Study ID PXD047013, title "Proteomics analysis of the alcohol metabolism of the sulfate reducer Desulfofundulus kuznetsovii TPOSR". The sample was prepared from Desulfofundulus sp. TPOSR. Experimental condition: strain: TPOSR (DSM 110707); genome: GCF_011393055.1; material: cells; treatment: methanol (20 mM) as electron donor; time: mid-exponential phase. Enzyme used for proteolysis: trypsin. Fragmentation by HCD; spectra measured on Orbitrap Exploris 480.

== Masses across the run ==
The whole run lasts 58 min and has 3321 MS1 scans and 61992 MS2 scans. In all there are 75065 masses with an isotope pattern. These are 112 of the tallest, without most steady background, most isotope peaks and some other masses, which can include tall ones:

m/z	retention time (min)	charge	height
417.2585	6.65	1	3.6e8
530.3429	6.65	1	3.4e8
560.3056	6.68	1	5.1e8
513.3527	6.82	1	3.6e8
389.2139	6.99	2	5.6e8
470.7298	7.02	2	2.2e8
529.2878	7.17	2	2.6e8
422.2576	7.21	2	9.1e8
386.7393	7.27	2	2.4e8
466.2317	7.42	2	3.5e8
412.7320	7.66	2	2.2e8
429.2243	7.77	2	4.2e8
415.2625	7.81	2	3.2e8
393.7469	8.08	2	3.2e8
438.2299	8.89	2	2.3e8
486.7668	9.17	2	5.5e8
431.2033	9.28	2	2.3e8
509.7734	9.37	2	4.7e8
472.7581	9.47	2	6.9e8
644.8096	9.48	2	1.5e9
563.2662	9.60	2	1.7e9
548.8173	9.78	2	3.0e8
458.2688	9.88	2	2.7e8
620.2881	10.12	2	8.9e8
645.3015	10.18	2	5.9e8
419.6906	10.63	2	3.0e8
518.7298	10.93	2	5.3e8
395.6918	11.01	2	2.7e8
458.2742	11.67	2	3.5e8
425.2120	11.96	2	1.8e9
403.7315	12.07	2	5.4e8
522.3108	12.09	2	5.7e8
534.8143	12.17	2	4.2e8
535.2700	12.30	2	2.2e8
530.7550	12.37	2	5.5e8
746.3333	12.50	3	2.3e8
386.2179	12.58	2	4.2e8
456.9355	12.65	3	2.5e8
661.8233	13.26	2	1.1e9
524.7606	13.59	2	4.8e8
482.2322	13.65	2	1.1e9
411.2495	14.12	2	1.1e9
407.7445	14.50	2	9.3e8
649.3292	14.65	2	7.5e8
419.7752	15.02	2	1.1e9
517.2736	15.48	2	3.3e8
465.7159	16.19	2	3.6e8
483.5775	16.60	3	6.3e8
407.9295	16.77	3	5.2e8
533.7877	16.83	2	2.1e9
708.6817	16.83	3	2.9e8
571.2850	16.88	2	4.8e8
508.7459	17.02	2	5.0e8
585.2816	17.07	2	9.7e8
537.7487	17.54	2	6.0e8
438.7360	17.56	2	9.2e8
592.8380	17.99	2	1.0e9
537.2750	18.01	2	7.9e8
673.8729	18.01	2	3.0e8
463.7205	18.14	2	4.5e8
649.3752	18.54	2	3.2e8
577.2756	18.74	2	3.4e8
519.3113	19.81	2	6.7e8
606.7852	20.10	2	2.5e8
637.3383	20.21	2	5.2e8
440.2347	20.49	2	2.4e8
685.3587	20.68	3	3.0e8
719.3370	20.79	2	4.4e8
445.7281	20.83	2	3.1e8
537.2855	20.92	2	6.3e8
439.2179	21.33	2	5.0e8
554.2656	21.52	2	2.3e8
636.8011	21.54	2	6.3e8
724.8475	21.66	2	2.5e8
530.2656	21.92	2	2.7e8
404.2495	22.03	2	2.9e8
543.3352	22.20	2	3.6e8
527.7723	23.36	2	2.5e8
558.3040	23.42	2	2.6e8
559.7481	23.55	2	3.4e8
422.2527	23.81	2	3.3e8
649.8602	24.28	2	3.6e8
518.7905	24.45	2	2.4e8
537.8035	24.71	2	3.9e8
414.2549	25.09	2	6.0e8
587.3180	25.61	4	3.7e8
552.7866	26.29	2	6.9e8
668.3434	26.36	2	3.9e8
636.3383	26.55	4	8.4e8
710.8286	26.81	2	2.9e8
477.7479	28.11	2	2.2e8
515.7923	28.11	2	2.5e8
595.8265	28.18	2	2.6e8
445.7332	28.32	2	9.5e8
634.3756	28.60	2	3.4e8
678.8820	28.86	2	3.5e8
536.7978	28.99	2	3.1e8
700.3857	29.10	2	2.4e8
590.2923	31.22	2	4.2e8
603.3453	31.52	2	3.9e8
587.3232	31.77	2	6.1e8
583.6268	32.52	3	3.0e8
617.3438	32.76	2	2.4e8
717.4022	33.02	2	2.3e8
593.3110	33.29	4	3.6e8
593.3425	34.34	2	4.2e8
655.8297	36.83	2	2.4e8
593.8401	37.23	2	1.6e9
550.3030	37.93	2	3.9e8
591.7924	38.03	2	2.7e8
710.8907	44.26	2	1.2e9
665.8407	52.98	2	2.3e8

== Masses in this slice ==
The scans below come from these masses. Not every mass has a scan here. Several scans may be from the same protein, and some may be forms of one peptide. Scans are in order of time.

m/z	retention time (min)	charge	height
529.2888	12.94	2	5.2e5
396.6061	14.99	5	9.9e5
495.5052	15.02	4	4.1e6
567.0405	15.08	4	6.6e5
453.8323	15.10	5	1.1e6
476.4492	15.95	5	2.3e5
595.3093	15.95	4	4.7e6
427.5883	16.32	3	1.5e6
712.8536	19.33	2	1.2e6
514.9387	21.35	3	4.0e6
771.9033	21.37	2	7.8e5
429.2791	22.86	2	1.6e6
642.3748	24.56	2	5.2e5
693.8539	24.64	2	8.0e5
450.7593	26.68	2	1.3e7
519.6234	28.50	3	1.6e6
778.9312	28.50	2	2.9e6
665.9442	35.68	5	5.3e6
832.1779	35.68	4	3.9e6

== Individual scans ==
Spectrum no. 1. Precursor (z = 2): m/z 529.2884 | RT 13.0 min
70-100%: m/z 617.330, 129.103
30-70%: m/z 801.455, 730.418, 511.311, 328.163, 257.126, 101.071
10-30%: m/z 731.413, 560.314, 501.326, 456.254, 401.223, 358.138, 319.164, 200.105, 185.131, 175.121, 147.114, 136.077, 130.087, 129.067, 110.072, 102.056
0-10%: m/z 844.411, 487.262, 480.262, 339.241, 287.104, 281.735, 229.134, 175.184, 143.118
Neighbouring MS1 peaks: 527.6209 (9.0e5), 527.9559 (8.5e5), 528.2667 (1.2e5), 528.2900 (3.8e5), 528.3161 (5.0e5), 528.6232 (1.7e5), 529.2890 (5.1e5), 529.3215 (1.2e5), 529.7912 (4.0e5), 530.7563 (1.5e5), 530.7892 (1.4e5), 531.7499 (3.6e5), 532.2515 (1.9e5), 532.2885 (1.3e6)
Fragment ions: y1 +K (147.114) | y6 (560.314) | y7 +G (617.330) | y8 +I (730.418) | y9 +A (801.455) | y9^2 (401.223) | b2 +GA (129.067) | b3 +Q (257.126) | b4 +A (328.163) | y1-H2O (129.103) | y1-NH3 (130.087) | y10-H2O^2 (456.254) | b6-H2O (480.262) | a2 (101.071) | a3 (229.134) | int. AI (185.131) | int. AQ (200.105)
Putative peptide: GAQAIGGGDAIK
Estimated confidence: 99%

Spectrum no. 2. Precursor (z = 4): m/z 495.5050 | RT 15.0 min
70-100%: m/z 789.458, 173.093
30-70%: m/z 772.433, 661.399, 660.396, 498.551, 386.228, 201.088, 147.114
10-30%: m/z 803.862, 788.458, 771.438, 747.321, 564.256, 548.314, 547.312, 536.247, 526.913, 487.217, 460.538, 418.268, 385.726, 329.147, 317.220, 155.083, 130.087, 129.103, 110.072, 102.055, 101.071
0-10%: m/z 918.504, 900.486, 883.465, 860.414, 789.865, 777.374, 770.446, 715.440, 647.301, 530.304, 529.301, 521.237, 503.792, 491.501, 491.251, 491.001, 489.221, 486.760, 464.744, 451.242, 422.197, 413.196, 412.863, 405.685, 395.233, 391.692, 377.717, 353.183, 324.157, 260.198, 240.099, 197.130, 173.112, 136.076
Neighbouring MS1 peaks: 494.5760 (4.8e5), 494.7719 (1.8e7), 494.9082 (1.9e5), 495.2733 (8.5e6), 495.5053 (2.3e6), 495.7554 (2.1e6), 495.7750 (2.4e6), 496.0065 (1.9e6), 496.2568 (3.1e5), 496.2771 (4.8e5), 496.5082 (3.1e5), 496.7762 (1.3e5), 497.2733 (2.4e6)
Fragment ions: y1 +K (147.114) | y2 +I (260.198) | y6 (715.440) | y9^2 +PGH (503.792) | b5 (647.301) | b5^2 (324.157) | b6^2 +Y (405.685) | b7^2 +Y (487.217) | b9^2 +PG (564.256) | b10^3 +H (422.197) | b11^3 +D (460.538) | b12^2 +N (747.321) | b12^3 (498.551) | b13^2 +L (803.862) | b13^3 (536.247) | b14^2 +L (860.414) | y1-H2O (129.103) | y1-NH3 (130.087) | prec-H2O^4 (491.001) | prec-NH3^4 (491.251) | Imm-H (110.072) | Imm-Y (136.076) | prec-NH3^4 M+1 (491.501)
Putative peptide: HDRTHYYPGHDNLLIK
Estimated confidence: 99%

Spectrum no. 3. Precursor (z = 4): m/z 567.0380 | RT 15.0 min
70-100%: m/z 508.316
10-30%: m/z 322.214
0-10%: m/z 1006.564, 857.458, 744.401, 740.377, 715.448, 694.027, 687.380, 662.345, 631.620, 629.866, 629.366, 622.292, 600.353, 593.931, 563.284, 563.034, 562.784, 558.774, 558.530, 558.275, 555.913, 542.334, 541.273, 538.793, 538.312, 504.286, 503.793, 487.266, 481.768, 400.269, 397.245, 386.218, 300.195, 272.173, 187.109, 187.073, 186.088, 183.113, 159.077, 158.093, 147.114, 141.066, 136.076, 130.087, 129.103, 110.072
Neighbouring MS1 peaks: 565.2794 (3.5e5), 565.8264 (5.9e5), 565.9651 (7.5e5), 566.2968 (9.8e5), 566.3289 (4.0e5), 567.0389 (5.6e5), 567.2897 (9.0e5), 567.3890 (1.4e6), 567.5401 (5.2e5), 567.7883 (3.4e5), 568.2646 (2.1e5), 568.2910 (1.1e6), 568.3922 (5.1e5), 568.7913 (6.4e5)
Compared with scan 2, the neutral mass is about 286.13 Da heavier. The peaks in common include scan 2's y1, y6 and y9^2. Shifted by that mass, divided by the ion's charge: that scan's b11^3 to 555.913 (b14^3 here), b12^3 to 593.931 (b15^3 here), b13^3 to 631.620 (b16^3 here).
Fragment ions: y1 +K (147.114) | y6 (715.448) | y9 +PGH (1006.564) | y9^2 (503.793) | y17^3 (694.027) | b2 +NA (186.088) | b14^3 (555.913) | b15^3 +N (593.931) | b16^3 +L (631.620) | y1-H2O (129.103) | y1-NH3 (130.087) | a2 (158.093) | prec-NH3^4 (562.784) | Imm-H (110.072) | Imm-Y (136.076) | prec-NH3^4 M+1 (563.034) | prec-NH3^4 M+2 (563.284)
Putative peptide: NATHDRTHYYPGHDNLLIK
Estimated confidence: 85%
Alternatives: another sequence or form 15%

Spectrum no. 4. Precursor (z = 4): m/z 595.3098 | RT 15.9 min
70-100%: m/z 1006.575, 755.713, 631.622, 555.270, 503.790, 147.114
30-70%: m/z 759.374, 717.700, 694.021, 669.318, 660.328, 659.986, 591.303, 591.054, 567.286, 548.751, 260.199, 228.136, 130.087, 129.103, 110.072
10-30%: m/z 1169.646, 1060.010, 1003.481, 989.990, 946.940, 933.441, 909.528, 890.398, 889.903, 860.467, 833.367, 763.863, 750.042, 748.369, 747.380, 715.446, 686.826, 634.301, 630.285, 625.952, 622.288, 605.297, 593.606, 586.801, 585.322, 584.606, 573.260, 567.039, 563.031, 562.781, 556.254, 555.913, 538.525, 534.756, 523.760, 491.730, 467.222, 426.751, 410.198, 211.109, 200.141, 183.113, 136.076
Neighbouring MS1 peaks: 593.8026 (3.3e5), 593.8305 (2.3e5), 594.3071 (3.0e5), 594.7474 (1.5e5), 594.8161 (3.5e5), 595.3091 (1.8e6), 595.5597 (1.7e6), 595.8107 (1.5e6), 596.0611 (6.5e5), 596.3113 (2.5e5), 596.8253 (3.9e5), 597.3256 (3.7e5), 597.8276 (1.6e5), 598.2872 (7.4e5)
Compared with scan 3, the neutral mass is about 113.09 Da heavier. The peaks in common include that scan's y1, y6, y9, y9^2 and y17^3. Moved by the same mass, divided by the ion's charge: that scan's b14^3 to 593.606 (b15^3 here), b15^3 to 631.622 (b16^3 here), b16^3 to 669.318 (b17^3 here).
Fragment ions: y1 +K (147.114) | y2 +I (260.199) | y6 (715.446) | y7^2 +H (426.751) | y8 +G (909.528) | y9 +P (1006.575) | y9^2 (503.790) | y10 +Y (1169.646) | y10^2 (585.322) | y16^2 (989.990) | y16^3 (660.328) | y17^3 +T (694.021) | y18^3 +A (717.700) | y18^4 (538.525) | y19^3 +N (755.713) | y19^4 (567.039) | b2 +IN (228.136) | b9^2 (523.760) | b10^2 +Y (605.297) | b11^2 +Y (686.826) | b13^2 +PG (763.863) | b14^3 +H (555.270) | b15^2 +D (889.903) | b15^3 (593.606) | b16^2 +N (946.940) | b16^3 (631.622) | b17^2 +L (1003.481) | b17^3 (669.318) | b18^2 +L (1060.010) | y1-H2O (129.103) | y1-NH3 (130.087) | b2-NH3 (211.109) | b6-H2O (634.301) | a2 (200.141) | prec-NH3^4 (591.054) | Imm-H (110.072) | Imm-Y (136.076) | y19^4 M+1 (567.286) | prec-NH3^4 M+1 (591.303) | b15^2 M+1 (890.398)
Putative peptide: INATHDRTHYYPGHDNLLIK
Estimated confidence: 99%

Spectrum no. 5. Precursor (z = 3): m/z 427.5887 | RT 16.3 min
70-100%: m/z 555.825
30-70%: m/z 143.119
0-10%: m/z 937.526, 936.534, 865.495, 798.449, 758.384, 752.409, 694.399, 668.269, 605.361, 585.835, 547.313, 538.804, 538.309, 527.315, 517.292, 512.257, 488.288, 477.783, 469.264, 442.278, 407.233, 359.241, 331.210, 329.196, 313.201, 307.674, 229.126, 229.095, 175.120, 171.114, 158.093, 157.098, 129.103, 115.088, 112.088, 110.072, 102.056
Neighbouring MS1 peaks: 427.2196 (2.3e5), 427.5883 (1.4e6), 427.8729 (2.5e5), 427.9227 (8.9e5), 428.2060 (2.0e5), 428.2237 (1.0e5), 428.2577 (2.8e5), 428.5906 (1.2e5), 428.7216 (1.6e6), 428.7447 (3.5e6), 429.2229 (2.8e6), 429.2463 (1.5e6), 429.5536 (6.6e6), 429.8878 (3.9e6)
Fragment ions: y1 +R (175.120) | y3 +LA (359.241) | y4 +E (488.288) | y7 +PNV (798.449) | y8^2 +R (477.783) | y9^2 +V (527.315) | y10^2 +G (555.825) | y11^2 +V (605.361) | b2 +AV (171.114) | b7 (694.399) | y1-NH3 (158.093) | y8-H2O (936.534) | y8-NH3 (937.526) | y8-NH3^2 (469.264) | y10-NH3^2 (547.313) | a2 (143.119) | int. VG-CO (129.103) | int. VG (157.098) | int. GVR (313.201) | Imm-E (102.056) | Imm-R-NH3 (112.088)
Putative peptide: AVGVRPNVELAR
Estimated confidence: 99%

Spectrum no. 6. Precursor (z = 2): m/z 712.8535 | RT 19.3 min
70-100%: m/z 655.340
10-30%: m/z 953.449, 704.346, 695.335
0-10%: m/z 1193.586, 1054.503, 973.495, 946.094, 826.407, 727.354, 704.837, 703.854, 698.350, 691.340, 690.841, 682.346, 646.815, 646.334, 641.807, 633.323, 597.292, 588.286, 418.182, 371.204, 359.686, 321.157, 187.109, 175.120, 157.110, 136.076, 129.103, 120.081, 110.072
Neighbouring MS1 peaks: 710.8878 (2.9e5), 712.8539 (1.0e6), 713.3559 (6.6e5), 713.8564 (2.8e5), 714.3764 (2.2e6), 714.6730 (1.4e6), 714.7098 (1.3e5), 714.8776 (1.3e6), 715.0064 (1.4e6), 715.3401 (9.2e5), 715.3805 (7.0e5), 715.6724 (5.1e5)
Fragment ions: y1 +R (175.120) | y5 (727.354) | y7 +PE (953.449) | y8 +T (1054.503) | y10^2 +VR (655.340) | b3 +DVR (371.204) | b6 +TPE (698.350) | b7 +Q (826.407) | y1-H2O (157.110) | y2-NH3 (321.157) | y9-NH3^2 (597.292) | y10-H2O^2 (646.334) | a2 (187.109) | prec-NH3^2 (704.346) | Imm-F (120.081) | Imm-Y (136.076)
Putative peptide: DVRTPEQFNYR
Estimated confidence: 99%

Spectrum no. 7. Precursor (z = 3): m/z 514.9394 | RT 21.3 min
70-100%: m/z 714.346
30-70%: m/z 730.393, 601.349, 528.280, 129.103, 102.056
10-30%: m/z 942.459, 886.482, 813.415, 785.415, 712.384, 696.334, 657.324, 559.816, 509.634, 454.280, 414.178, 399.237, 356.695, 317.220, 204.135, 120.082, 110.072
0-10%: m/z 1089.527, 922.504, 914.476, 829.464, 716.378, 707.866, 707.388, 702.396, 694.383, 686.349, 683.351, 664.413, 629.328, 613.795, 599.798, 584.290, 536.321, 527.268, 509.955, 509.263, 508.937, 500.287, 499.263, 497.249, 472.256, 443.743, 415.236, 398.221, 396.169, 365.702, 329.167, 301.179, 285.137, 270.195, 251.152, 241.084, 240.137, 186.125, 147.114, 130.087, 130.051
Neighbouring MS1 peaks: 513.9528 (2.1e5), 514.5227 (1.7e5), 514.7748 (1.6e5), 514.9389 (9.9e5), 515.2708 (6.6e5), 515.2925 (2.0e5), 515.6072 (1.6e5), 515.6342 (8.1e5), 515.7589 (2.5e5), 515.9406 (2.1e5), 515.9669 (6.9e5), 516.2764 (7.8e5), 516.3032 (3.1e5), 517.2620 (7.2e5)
Fragment ions: y1 +K (147.114) | y2 +G (204.135) | y3 +L (317.220) | y4 +H (454.280) | y5 +F (601.349) | y5^2 (301.179) | y6 +E (730.393) | y6^2 (365.702) | y7 +V (829.464) | y7^2 (415.236) | y8 +G (886.482) | y8^2 (443.743) | b2 +RL (270.195) | b3 +E (399.237) | b4 +E (528.280) | b5 +E (657.324) | b5^2 (329.167) | b6 +G (714.346) | b7 +V (813.415) | b8 +E (942.459) | b9 +F (1089.527) | b10^2 +H (613.795) | y1-H2O (129.103) | y1-NH3 (130.087) | y2-H2O (186.125) | y6-H2O (712.384) | y6-H2O^2 (356.695) | y9-H2O^2 (499.263) | b6-H2O (696.334) | a4 (500.287) | a5 (629.328) | a6 (686.349) | a7 (785.415) | prec-H2O^3 (508.937) | prec-NH3^3 (509.263) | int. HL (251.152) | int. FH (285.137) | int. EFH-H2O (396.169) | int. FHL (398.221) | int. EFH (414.178) | int. EFHL (527.268) | Imm-E (102.056) | Imm-H (110.072) | Imm-F (120.082)
Putative peptide: RLEEEGVEFHLGK
Estimated confidence: 99%

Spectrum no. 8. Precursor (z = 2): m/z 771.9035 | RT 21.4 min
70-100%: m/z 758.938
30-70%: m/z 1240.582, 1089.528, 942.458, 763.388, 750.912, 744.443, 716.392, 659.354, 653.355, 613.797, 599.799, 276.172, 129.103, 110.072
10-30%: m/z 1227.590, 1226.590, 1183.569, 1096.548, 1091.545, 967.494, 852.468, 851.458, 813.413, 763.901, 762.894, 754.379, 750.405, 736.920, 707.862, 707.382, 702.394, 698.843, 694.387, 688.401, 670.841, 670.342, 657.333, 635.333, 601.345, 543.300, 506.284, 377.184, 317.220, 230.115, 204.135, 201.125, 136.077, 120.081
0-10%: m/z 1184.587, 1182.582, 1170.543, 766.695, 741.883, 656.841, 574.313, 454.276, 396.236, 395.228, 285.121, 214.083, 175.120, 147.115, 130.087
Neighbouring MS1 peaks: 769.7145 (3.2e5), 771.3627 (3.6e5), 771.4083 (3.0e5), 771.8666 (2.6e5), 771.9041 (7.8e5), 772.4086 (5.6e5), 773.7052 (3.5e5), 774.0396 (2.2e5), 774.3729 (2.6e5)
Same neutral mass as scan 7, at another charge and at about the same time. Recurring here: scan 7's b8, b9, b10^2, y1, y2, y3, y4 and y5.
Fragment ions: y1 +K (147.115) | y2 +G (204.135) | y3 +L (317.220) | y4 +H (454.276) | y5 +F (601.345) | b5 (657.333) | b7 +GV (813.413) | b8 +E (942.458) | b9 +F (1089.528) | b10 +H (1226.590) | b10^2 (613.797) | b11^2 +L (670.342) | b12^2 +G (698.843) | y1-H2O (129.103) | y1-NH3 (130.087) | prec-H2O^2 (762.894) | prec-NH3^2 (763.388) | Imm-H (110.072) | Imm-F (120.081) | b11^2 M+1 (670.841) | b10 M+1 (1227.590)
Putative peptide: RLEEEGVEFHLGK
Estimated confidence: 99%

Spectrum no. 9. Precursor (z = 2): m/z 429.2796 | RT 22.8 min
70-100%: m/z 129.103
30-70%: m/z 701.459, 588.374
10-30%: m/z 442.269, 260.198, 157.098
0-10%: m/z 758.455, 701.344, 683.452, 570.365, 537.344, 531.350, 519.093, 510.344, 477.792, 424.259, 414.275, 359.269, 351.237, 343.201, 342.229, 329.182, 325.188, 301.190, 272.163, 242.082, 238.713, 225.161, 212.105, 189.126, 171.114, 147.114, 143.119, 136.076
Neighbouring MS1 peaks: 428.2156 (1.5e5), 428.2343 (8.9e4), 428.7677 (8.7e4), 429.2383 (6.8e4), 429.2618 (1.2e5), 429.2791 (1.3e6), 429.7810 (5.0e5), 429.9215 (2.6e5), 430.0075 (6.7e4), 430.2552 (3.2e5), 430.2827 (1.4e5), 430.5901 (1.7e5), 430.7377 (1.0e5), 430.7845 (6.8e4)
Fragment ions: y1 +K (147.114) | y2 +L (260.198) | y3 +V (359.269) | y5 +TA (531.350) | y6 +G (588.374) | y7 +L (701.459) | y7^2 (351.237) | b2 +GV (157.098) | y6-H2O (570.365) | y7-H2O (683.452) | y7-H2O^2 (342.229) | a2 (129.103) | int. LG-CO (143.119) | int. LG (171.114) | int. LGT (272.163) | int. GTAV (329.182) | int. LGTA (343.201)
Putative peptide: GVLGTAVLK
Estimated confidence: 90%

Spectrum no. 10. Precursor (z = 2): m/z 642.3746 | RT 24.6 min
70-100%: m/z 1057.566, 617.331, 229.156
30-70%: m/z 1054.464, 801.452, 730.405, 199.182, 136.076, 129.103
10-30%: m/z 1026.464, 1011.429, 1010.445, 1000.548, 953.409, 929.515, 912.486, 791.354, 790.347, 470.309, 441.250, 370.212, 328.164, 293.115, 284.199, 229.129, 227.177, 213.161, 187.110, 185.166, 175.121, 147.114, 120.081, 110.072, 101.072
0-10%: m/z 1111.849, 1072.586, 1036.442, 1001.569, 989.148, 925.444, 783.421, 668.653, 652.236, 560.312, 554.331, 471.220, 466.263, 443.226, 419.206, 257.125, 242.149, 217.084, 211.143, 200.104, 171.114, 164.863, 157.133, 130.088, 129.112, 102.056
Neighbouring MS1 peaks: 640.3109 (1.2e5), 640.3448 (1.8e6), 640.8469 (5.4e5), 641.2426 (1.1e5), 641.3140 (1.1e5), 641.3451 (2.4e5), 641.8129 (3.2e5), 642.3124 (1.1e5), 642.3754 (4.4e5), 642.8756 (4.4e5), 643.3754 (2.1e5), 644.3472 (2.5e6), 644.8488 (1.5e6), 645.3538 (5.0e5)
Against scan 1, the neutral mass is about 226.17 Da heavier. The peaks in common include that scan's y1, y6, y7, y8 and y9. Shifted by that mass: scan 1's b4 to 554.331 (b6 here).
Fragment ions: y1 +K (147.114) | y6 (560.312) | y7 +G (617.331) | y8 +I (730.405) | y9 +A (801.452) | y10 +Q (929.515) | y11 +A (1000.548) | y12 +G (1057.566) | b2 +LL (227.177) | b3 +G (284.199) | b6 +AQA (554.331) | y1-H2O (129.103) | y1-NH3 (130.088) | y10-NH3 (912.486) | b5-NH3 (466.263) | a2 (199.182) | int. LG (171.114) | int. AQ (200.104) | int. LGA (242.149) | int. GAQ (257.125) | int. GAQA (328.164) | int. LGAQ (370.212) | Imm-Q (101.072)
Putative peptide: LLGAQAIGGGDAIK
Estimated confidence: 99%

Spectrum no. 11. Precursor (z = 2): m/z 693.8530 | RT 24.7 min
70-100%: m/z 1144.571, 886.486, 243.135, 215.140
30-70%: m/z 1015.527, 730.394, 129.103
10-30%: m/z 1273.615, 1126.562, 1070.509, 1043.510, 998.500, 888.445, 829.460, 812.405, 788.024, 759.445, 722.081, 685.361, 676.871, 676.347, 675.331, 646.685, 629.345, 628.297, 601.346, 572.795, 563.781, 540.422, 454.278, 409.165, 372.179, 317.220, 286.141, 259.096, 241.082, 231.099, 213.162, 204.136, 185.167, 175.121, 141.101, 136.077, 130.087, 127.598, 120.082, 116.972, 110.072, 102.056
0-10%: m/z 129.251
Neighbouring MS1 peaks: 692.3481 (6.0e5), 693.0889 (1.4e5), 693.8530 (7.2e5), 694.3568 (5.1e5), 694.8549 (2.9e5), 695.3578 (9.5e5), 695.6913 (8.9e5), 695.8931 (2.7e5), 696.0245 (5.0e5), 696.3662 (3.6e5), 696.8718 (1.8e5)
Compared with scan 8, the neutral mass is about 156.10 Da lighter. Recurring here: scan 8's y2, y3, y4 and y5.
Fragment ions: y2 +GK (204.136) | y3 +L (317.220) | y4 +H (454.278) | y5 +F (601.346) | y6 +E (730.394) | y7 +V (829.460) | y8 +G (886.486) | y9 +E (1015.527) | y10 +E (1144.571) | y10^2 (572.795) | y11 +E (1273.615) | b2 +LE (243.135) | b3 +E (372.179) | y1-H2O (129.103) | y1-NH3 (130.087) | y9-NH3 (998.500) | y10-H2O (1126.562) | y10-H2O^2 (563.781) | a2 (215.140) | int. EE-CO (231.099) | int. EE-H2O (241.082) | int. EE (259.096) | int. EGV (286.141) | Imm-E (102.056) | Imm-H (110.072) | Imm-F (120.082)
Putative peptide: LEEEGVEFHLGK
Estimated confidence: 99%

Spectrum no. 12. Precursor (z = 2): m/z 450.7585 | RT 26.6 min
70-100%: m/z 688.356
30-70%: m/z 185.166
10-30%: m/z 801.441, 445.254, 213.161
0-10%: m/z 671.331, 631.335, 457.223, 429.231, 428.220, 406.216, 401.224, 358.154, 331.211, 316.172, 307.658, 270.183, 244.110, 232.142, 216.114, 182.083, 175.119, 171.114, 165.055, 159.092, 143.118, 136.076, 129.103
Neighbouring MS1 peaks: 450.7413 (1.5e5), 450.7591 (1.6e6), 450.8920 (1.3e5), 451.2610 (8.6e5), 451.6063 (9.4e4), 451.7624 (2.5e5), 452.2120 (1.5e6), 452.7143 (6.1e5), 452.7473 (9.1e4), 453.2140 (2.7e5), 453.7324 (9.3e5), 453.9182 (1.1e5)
Fragment ions: y1 +R (175.119) | y2 +G (232.142) | y3 +V (331.211) | y4 +N (445.254) | y5 +W (631.335) | y5^2 (316.172) | y6 +G (688.356) | y7 +L (801.441) | y7^2 (401.224) | b2 +VL (213.161) | b3 +G (270.183) | y5-NH3^2 (307.658) | y6-NH3 (671.331) | a2 (185.166) | int. LG-CO (143.118) | int. LG (171.114) | int. GW-CO (216.114) | int. GW (244.110) | int. GWN (358.154) | int. GWNV (457.223) | Imm-W (159.092)
Putative peptide: VLGWNVGR
Estimated confidence: 99%

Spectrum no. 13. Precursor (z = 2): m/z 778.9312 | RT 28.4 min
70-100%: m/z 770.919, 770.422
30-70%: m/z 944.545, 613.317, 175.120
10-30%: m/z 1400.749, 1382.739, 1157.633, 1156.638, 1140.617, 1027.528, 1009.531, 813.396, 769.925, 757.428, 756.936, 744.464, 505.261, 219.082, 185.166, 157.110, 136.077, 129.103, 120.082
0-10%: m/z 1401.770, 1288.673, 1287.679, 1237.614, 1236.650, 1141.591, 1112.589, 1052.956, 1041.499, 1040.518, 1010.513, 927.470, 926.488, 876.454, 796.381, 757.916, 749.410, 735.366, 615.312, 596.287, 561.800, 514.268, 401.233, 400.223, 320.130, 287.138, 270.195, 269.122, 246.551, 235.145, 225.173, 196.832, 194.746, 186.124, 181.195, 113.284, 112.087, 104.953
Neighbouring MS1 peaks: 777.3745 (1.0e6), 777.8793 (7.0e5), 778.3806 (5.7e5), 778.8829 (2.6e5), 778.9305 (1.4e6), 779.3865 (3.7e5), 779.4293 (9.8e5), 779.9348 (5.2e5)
Fragment ions: y1 +R (175.120) | y6 (744.464) | y8 +AE (944.545) | y10 +PD (1156.638) | y11 +M (1287.679) | y12 +L (1400.749) | b2 +RL (270.195) | b3 +M (401.233) | b5 +PD (613.317) | b7 +AE (813.396) | b8 +I (926.488) | b9 +T (1027.528) | b9^2 (514.268) | b10 +I (1140.617) | b12 +IE (1382.739) | y1-H2O (157.110) | y2-NH3 (287.138) | y3-NH3 (400.223) | b5-NH3 (596.287) | b9-NH3 (1010.513) | b9-H2O^2 (505.261) | b10-H2O^2 (561.800) | prec-H2O^2 (769.925) | prec-NH3^2 (770.422) | Imm-R-NH3 (112.087) | prec-NH3^2 M+1 (770.919) | y10 M+1 (1157.633) | y11 M+1 (1288.673)
Putative peptide: RLMPDAEITIIER
Estimated confidence: 99%

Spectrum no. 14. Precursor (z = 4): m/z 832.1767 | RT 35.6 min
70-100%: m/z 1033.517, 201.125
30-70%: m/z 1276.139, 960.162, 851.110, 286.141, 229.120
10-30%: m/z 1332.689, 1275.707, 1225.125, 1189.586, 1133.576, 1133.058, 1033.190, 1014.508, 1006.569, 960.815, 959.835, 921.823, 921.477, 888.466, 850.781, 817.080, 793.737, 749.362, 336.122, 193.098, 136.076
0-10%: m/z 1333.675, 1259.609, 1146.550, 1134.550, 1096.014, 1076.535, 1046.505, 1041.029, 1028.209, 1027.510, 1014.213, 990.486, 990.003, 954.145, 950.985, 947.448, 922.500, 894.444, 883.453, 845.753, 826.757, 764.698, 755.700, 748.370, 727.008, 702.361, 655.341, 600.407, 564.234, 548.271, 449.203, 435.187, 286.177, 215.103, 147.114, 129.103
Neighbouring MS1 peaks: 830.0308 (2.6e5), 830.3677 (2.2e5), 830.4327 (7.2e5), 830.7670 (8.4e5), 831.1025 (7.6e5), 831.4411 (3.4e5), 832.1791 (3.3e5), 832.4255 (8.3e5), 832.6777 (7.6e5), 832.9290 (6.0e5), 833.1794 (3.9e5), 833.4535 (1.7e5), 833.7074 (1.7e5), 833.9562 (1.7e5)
Relative to scan 4, the neutral mass is about 947.47 Da heavier. Recurring here: that scan's y1, y9, y16^2 and y19^3. Moved by the same mass, divided by the ion's charge: that scan's b16^3 to 947.448 (b25^3 here).
Fragment ions: y1 +K (147.114) | y5 (600.407) | y9 (1006.569) | y11 +YY (1332.689) | y15^2 (921.477) | y16^2 +H (990.003) | y19^2 +NAT (1133.058) | y19^3 (755.700) | y20^2 +I (1189.586) | y21^2 +A (1225.125) | y21^3 (817.080) | y22^3 +T (850.781) | y23^3 +I (888.466) | y25^3 +DV (959.835) | y27^3 +GY (1033.190) | b2 +DL (229.120) | b3 +G (286.141) | b4 +Y (449.203) | b5 +D (564.234) | b25^3 (947.448) | y1-H2O (129.103) | a2 (201.125) | int. DV (215.103) | int. ITA (286.177) | int. GYD (336.122) | int. GYDV (435.187) | Imm-Y (136.076) | y22^3 M+1 (851.110) | y25^3 M+1 (960.162) | y27^3 M+1 (1033.517)
Putative peptide: DLGYDVITAINATHDRTHYYPGHDNLLIK
Estimated confidence: 99%

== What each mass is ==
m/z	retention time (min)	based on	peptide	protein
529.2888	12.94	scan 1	GAQAIGGGDAIK	NADPH-dependent 2,4-dienoyl-CoA reductase, sulfur reductase (A0A1M6GIJ0)
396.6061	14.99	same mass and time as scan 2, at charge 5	HDRTHYYPGHDNLLIK	NADPH-dependent 2,4-dienoyl-CoA reductase, sulfur reductase (A0A1M6GIJ0)
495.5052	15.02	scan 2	HDRTHYYPGHDNLLIK	NADPH-dependent 2,4-dienoyl-CoA reductase, sulfur reductase (A0A1M6GIJ0)
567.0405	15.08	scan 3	NATHDRTHYYPGHDNLLIK	NADPH-dependent 2,4-dienoyl-CoA reductase, sulfur reductase (A0A1M6GIJ0)
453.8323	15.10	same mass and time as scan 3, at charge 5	NATHDRTHYYPGHDNLLIK	NADPH-dependent 2,4-dienoyl-CoA reductase, sulfur reductase (A0A1M6GIJ0)
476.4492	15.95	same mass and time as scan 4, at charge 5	INATHDRTHYYPGHDNLLIK	NADPH-dependent 2,4-dienoyl-CoA reductase, sulfur reductase (A0A1M6GIJ0)
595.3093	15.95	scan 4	INATHDRTHYYPGHDNLLIK	NADPH-dependent 2,4-dienoyl-CoA reductase, sulfur reductase (A0A1M6GIJ0)
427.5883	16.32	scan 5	AVGVRPNVELAR	NADPH-dependent 2,4-dienoyl-CoA reductase, sulfur reductase (A0A1M6GIJ0)
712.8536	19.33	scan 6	DVRTPEQFNYR	NADPH-dependent 2,4-dienoyl-CoA reductase, sulfur reductase (A0A1M6GIJ0)
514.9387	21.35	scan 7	RLEEEGVEFHLGK	NADPH-dependent 2,4-dienoyl-CoA reductase, sulfur reductase (A0A1M6GIJ0)
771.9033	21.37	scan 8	RLEEEGVEFHLGK	NADPH-dependent 2,4-dienoyl-CoA reductase, sulfur reductase (A0A1M6GIJ0)
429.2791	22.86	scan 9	GVLGTAVLK	a variant or close relative of NADPH-dependent 2,4-dienoyl-CoA reductase, sulfur reductase (A0A1M6GIJ0)
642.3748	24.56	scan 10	LLGAQAIGGGDAIK	NADPH-dependent 2,4-dienoyl-CoA reductase, sulfur reductase (A0A1M6GIJ0)
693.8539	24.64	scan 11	LEEEGVEFHLGK	NADPH-dependent 2,4-dienoyl-CoA reductase, sulfur reductase (A0A1M6GIJ0)
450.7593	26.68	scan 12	VLGWNVGR	NADPH-dependent 2,4-dienoyl-CoA reductase, sulfur reductase (A0A1M6GIJ0)
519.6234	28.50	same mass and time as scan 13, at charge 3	RLMPDAEITIIER	NADPH-dependent 2,4-dienoyl-CoA reductase, sulfur reductase (A0A1M6GIJ0)
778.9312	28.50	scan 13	RLMPDAEITIIER	NADPH-dependent 2,4-dienoyl-CoA reductase, sulfur reductase (A0A1M6GIJ0)
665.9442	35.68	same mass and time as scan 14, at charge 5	DLGYDVITAINATHDRTHYYPGHDNLLIK	NADPH-dependent 2,4-dienoyl-CoA reductase, sulfur reductase (A0A1M6GIJ0)
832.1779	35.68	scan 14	DLGYDVITAINATHDRTHYYPGHDNLLIK	NADPH-dependent 2,4-dienoyl-CoA reductase, sulfur reductase (A0A1M6GIJ0)

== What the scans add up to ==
- Scans 1, 2, 3, 4, 5, 6, 7, 8, 9, 10, 11, 12, 13 and 14: 13 peptides of NADPH-dependent 2,4-dienoyl-CoA reductase, sulfur reductase (SAMN02745219_01747, A0A1M6GIJ0, Desulfofundulus thermosubterraneus) or of its close relatives.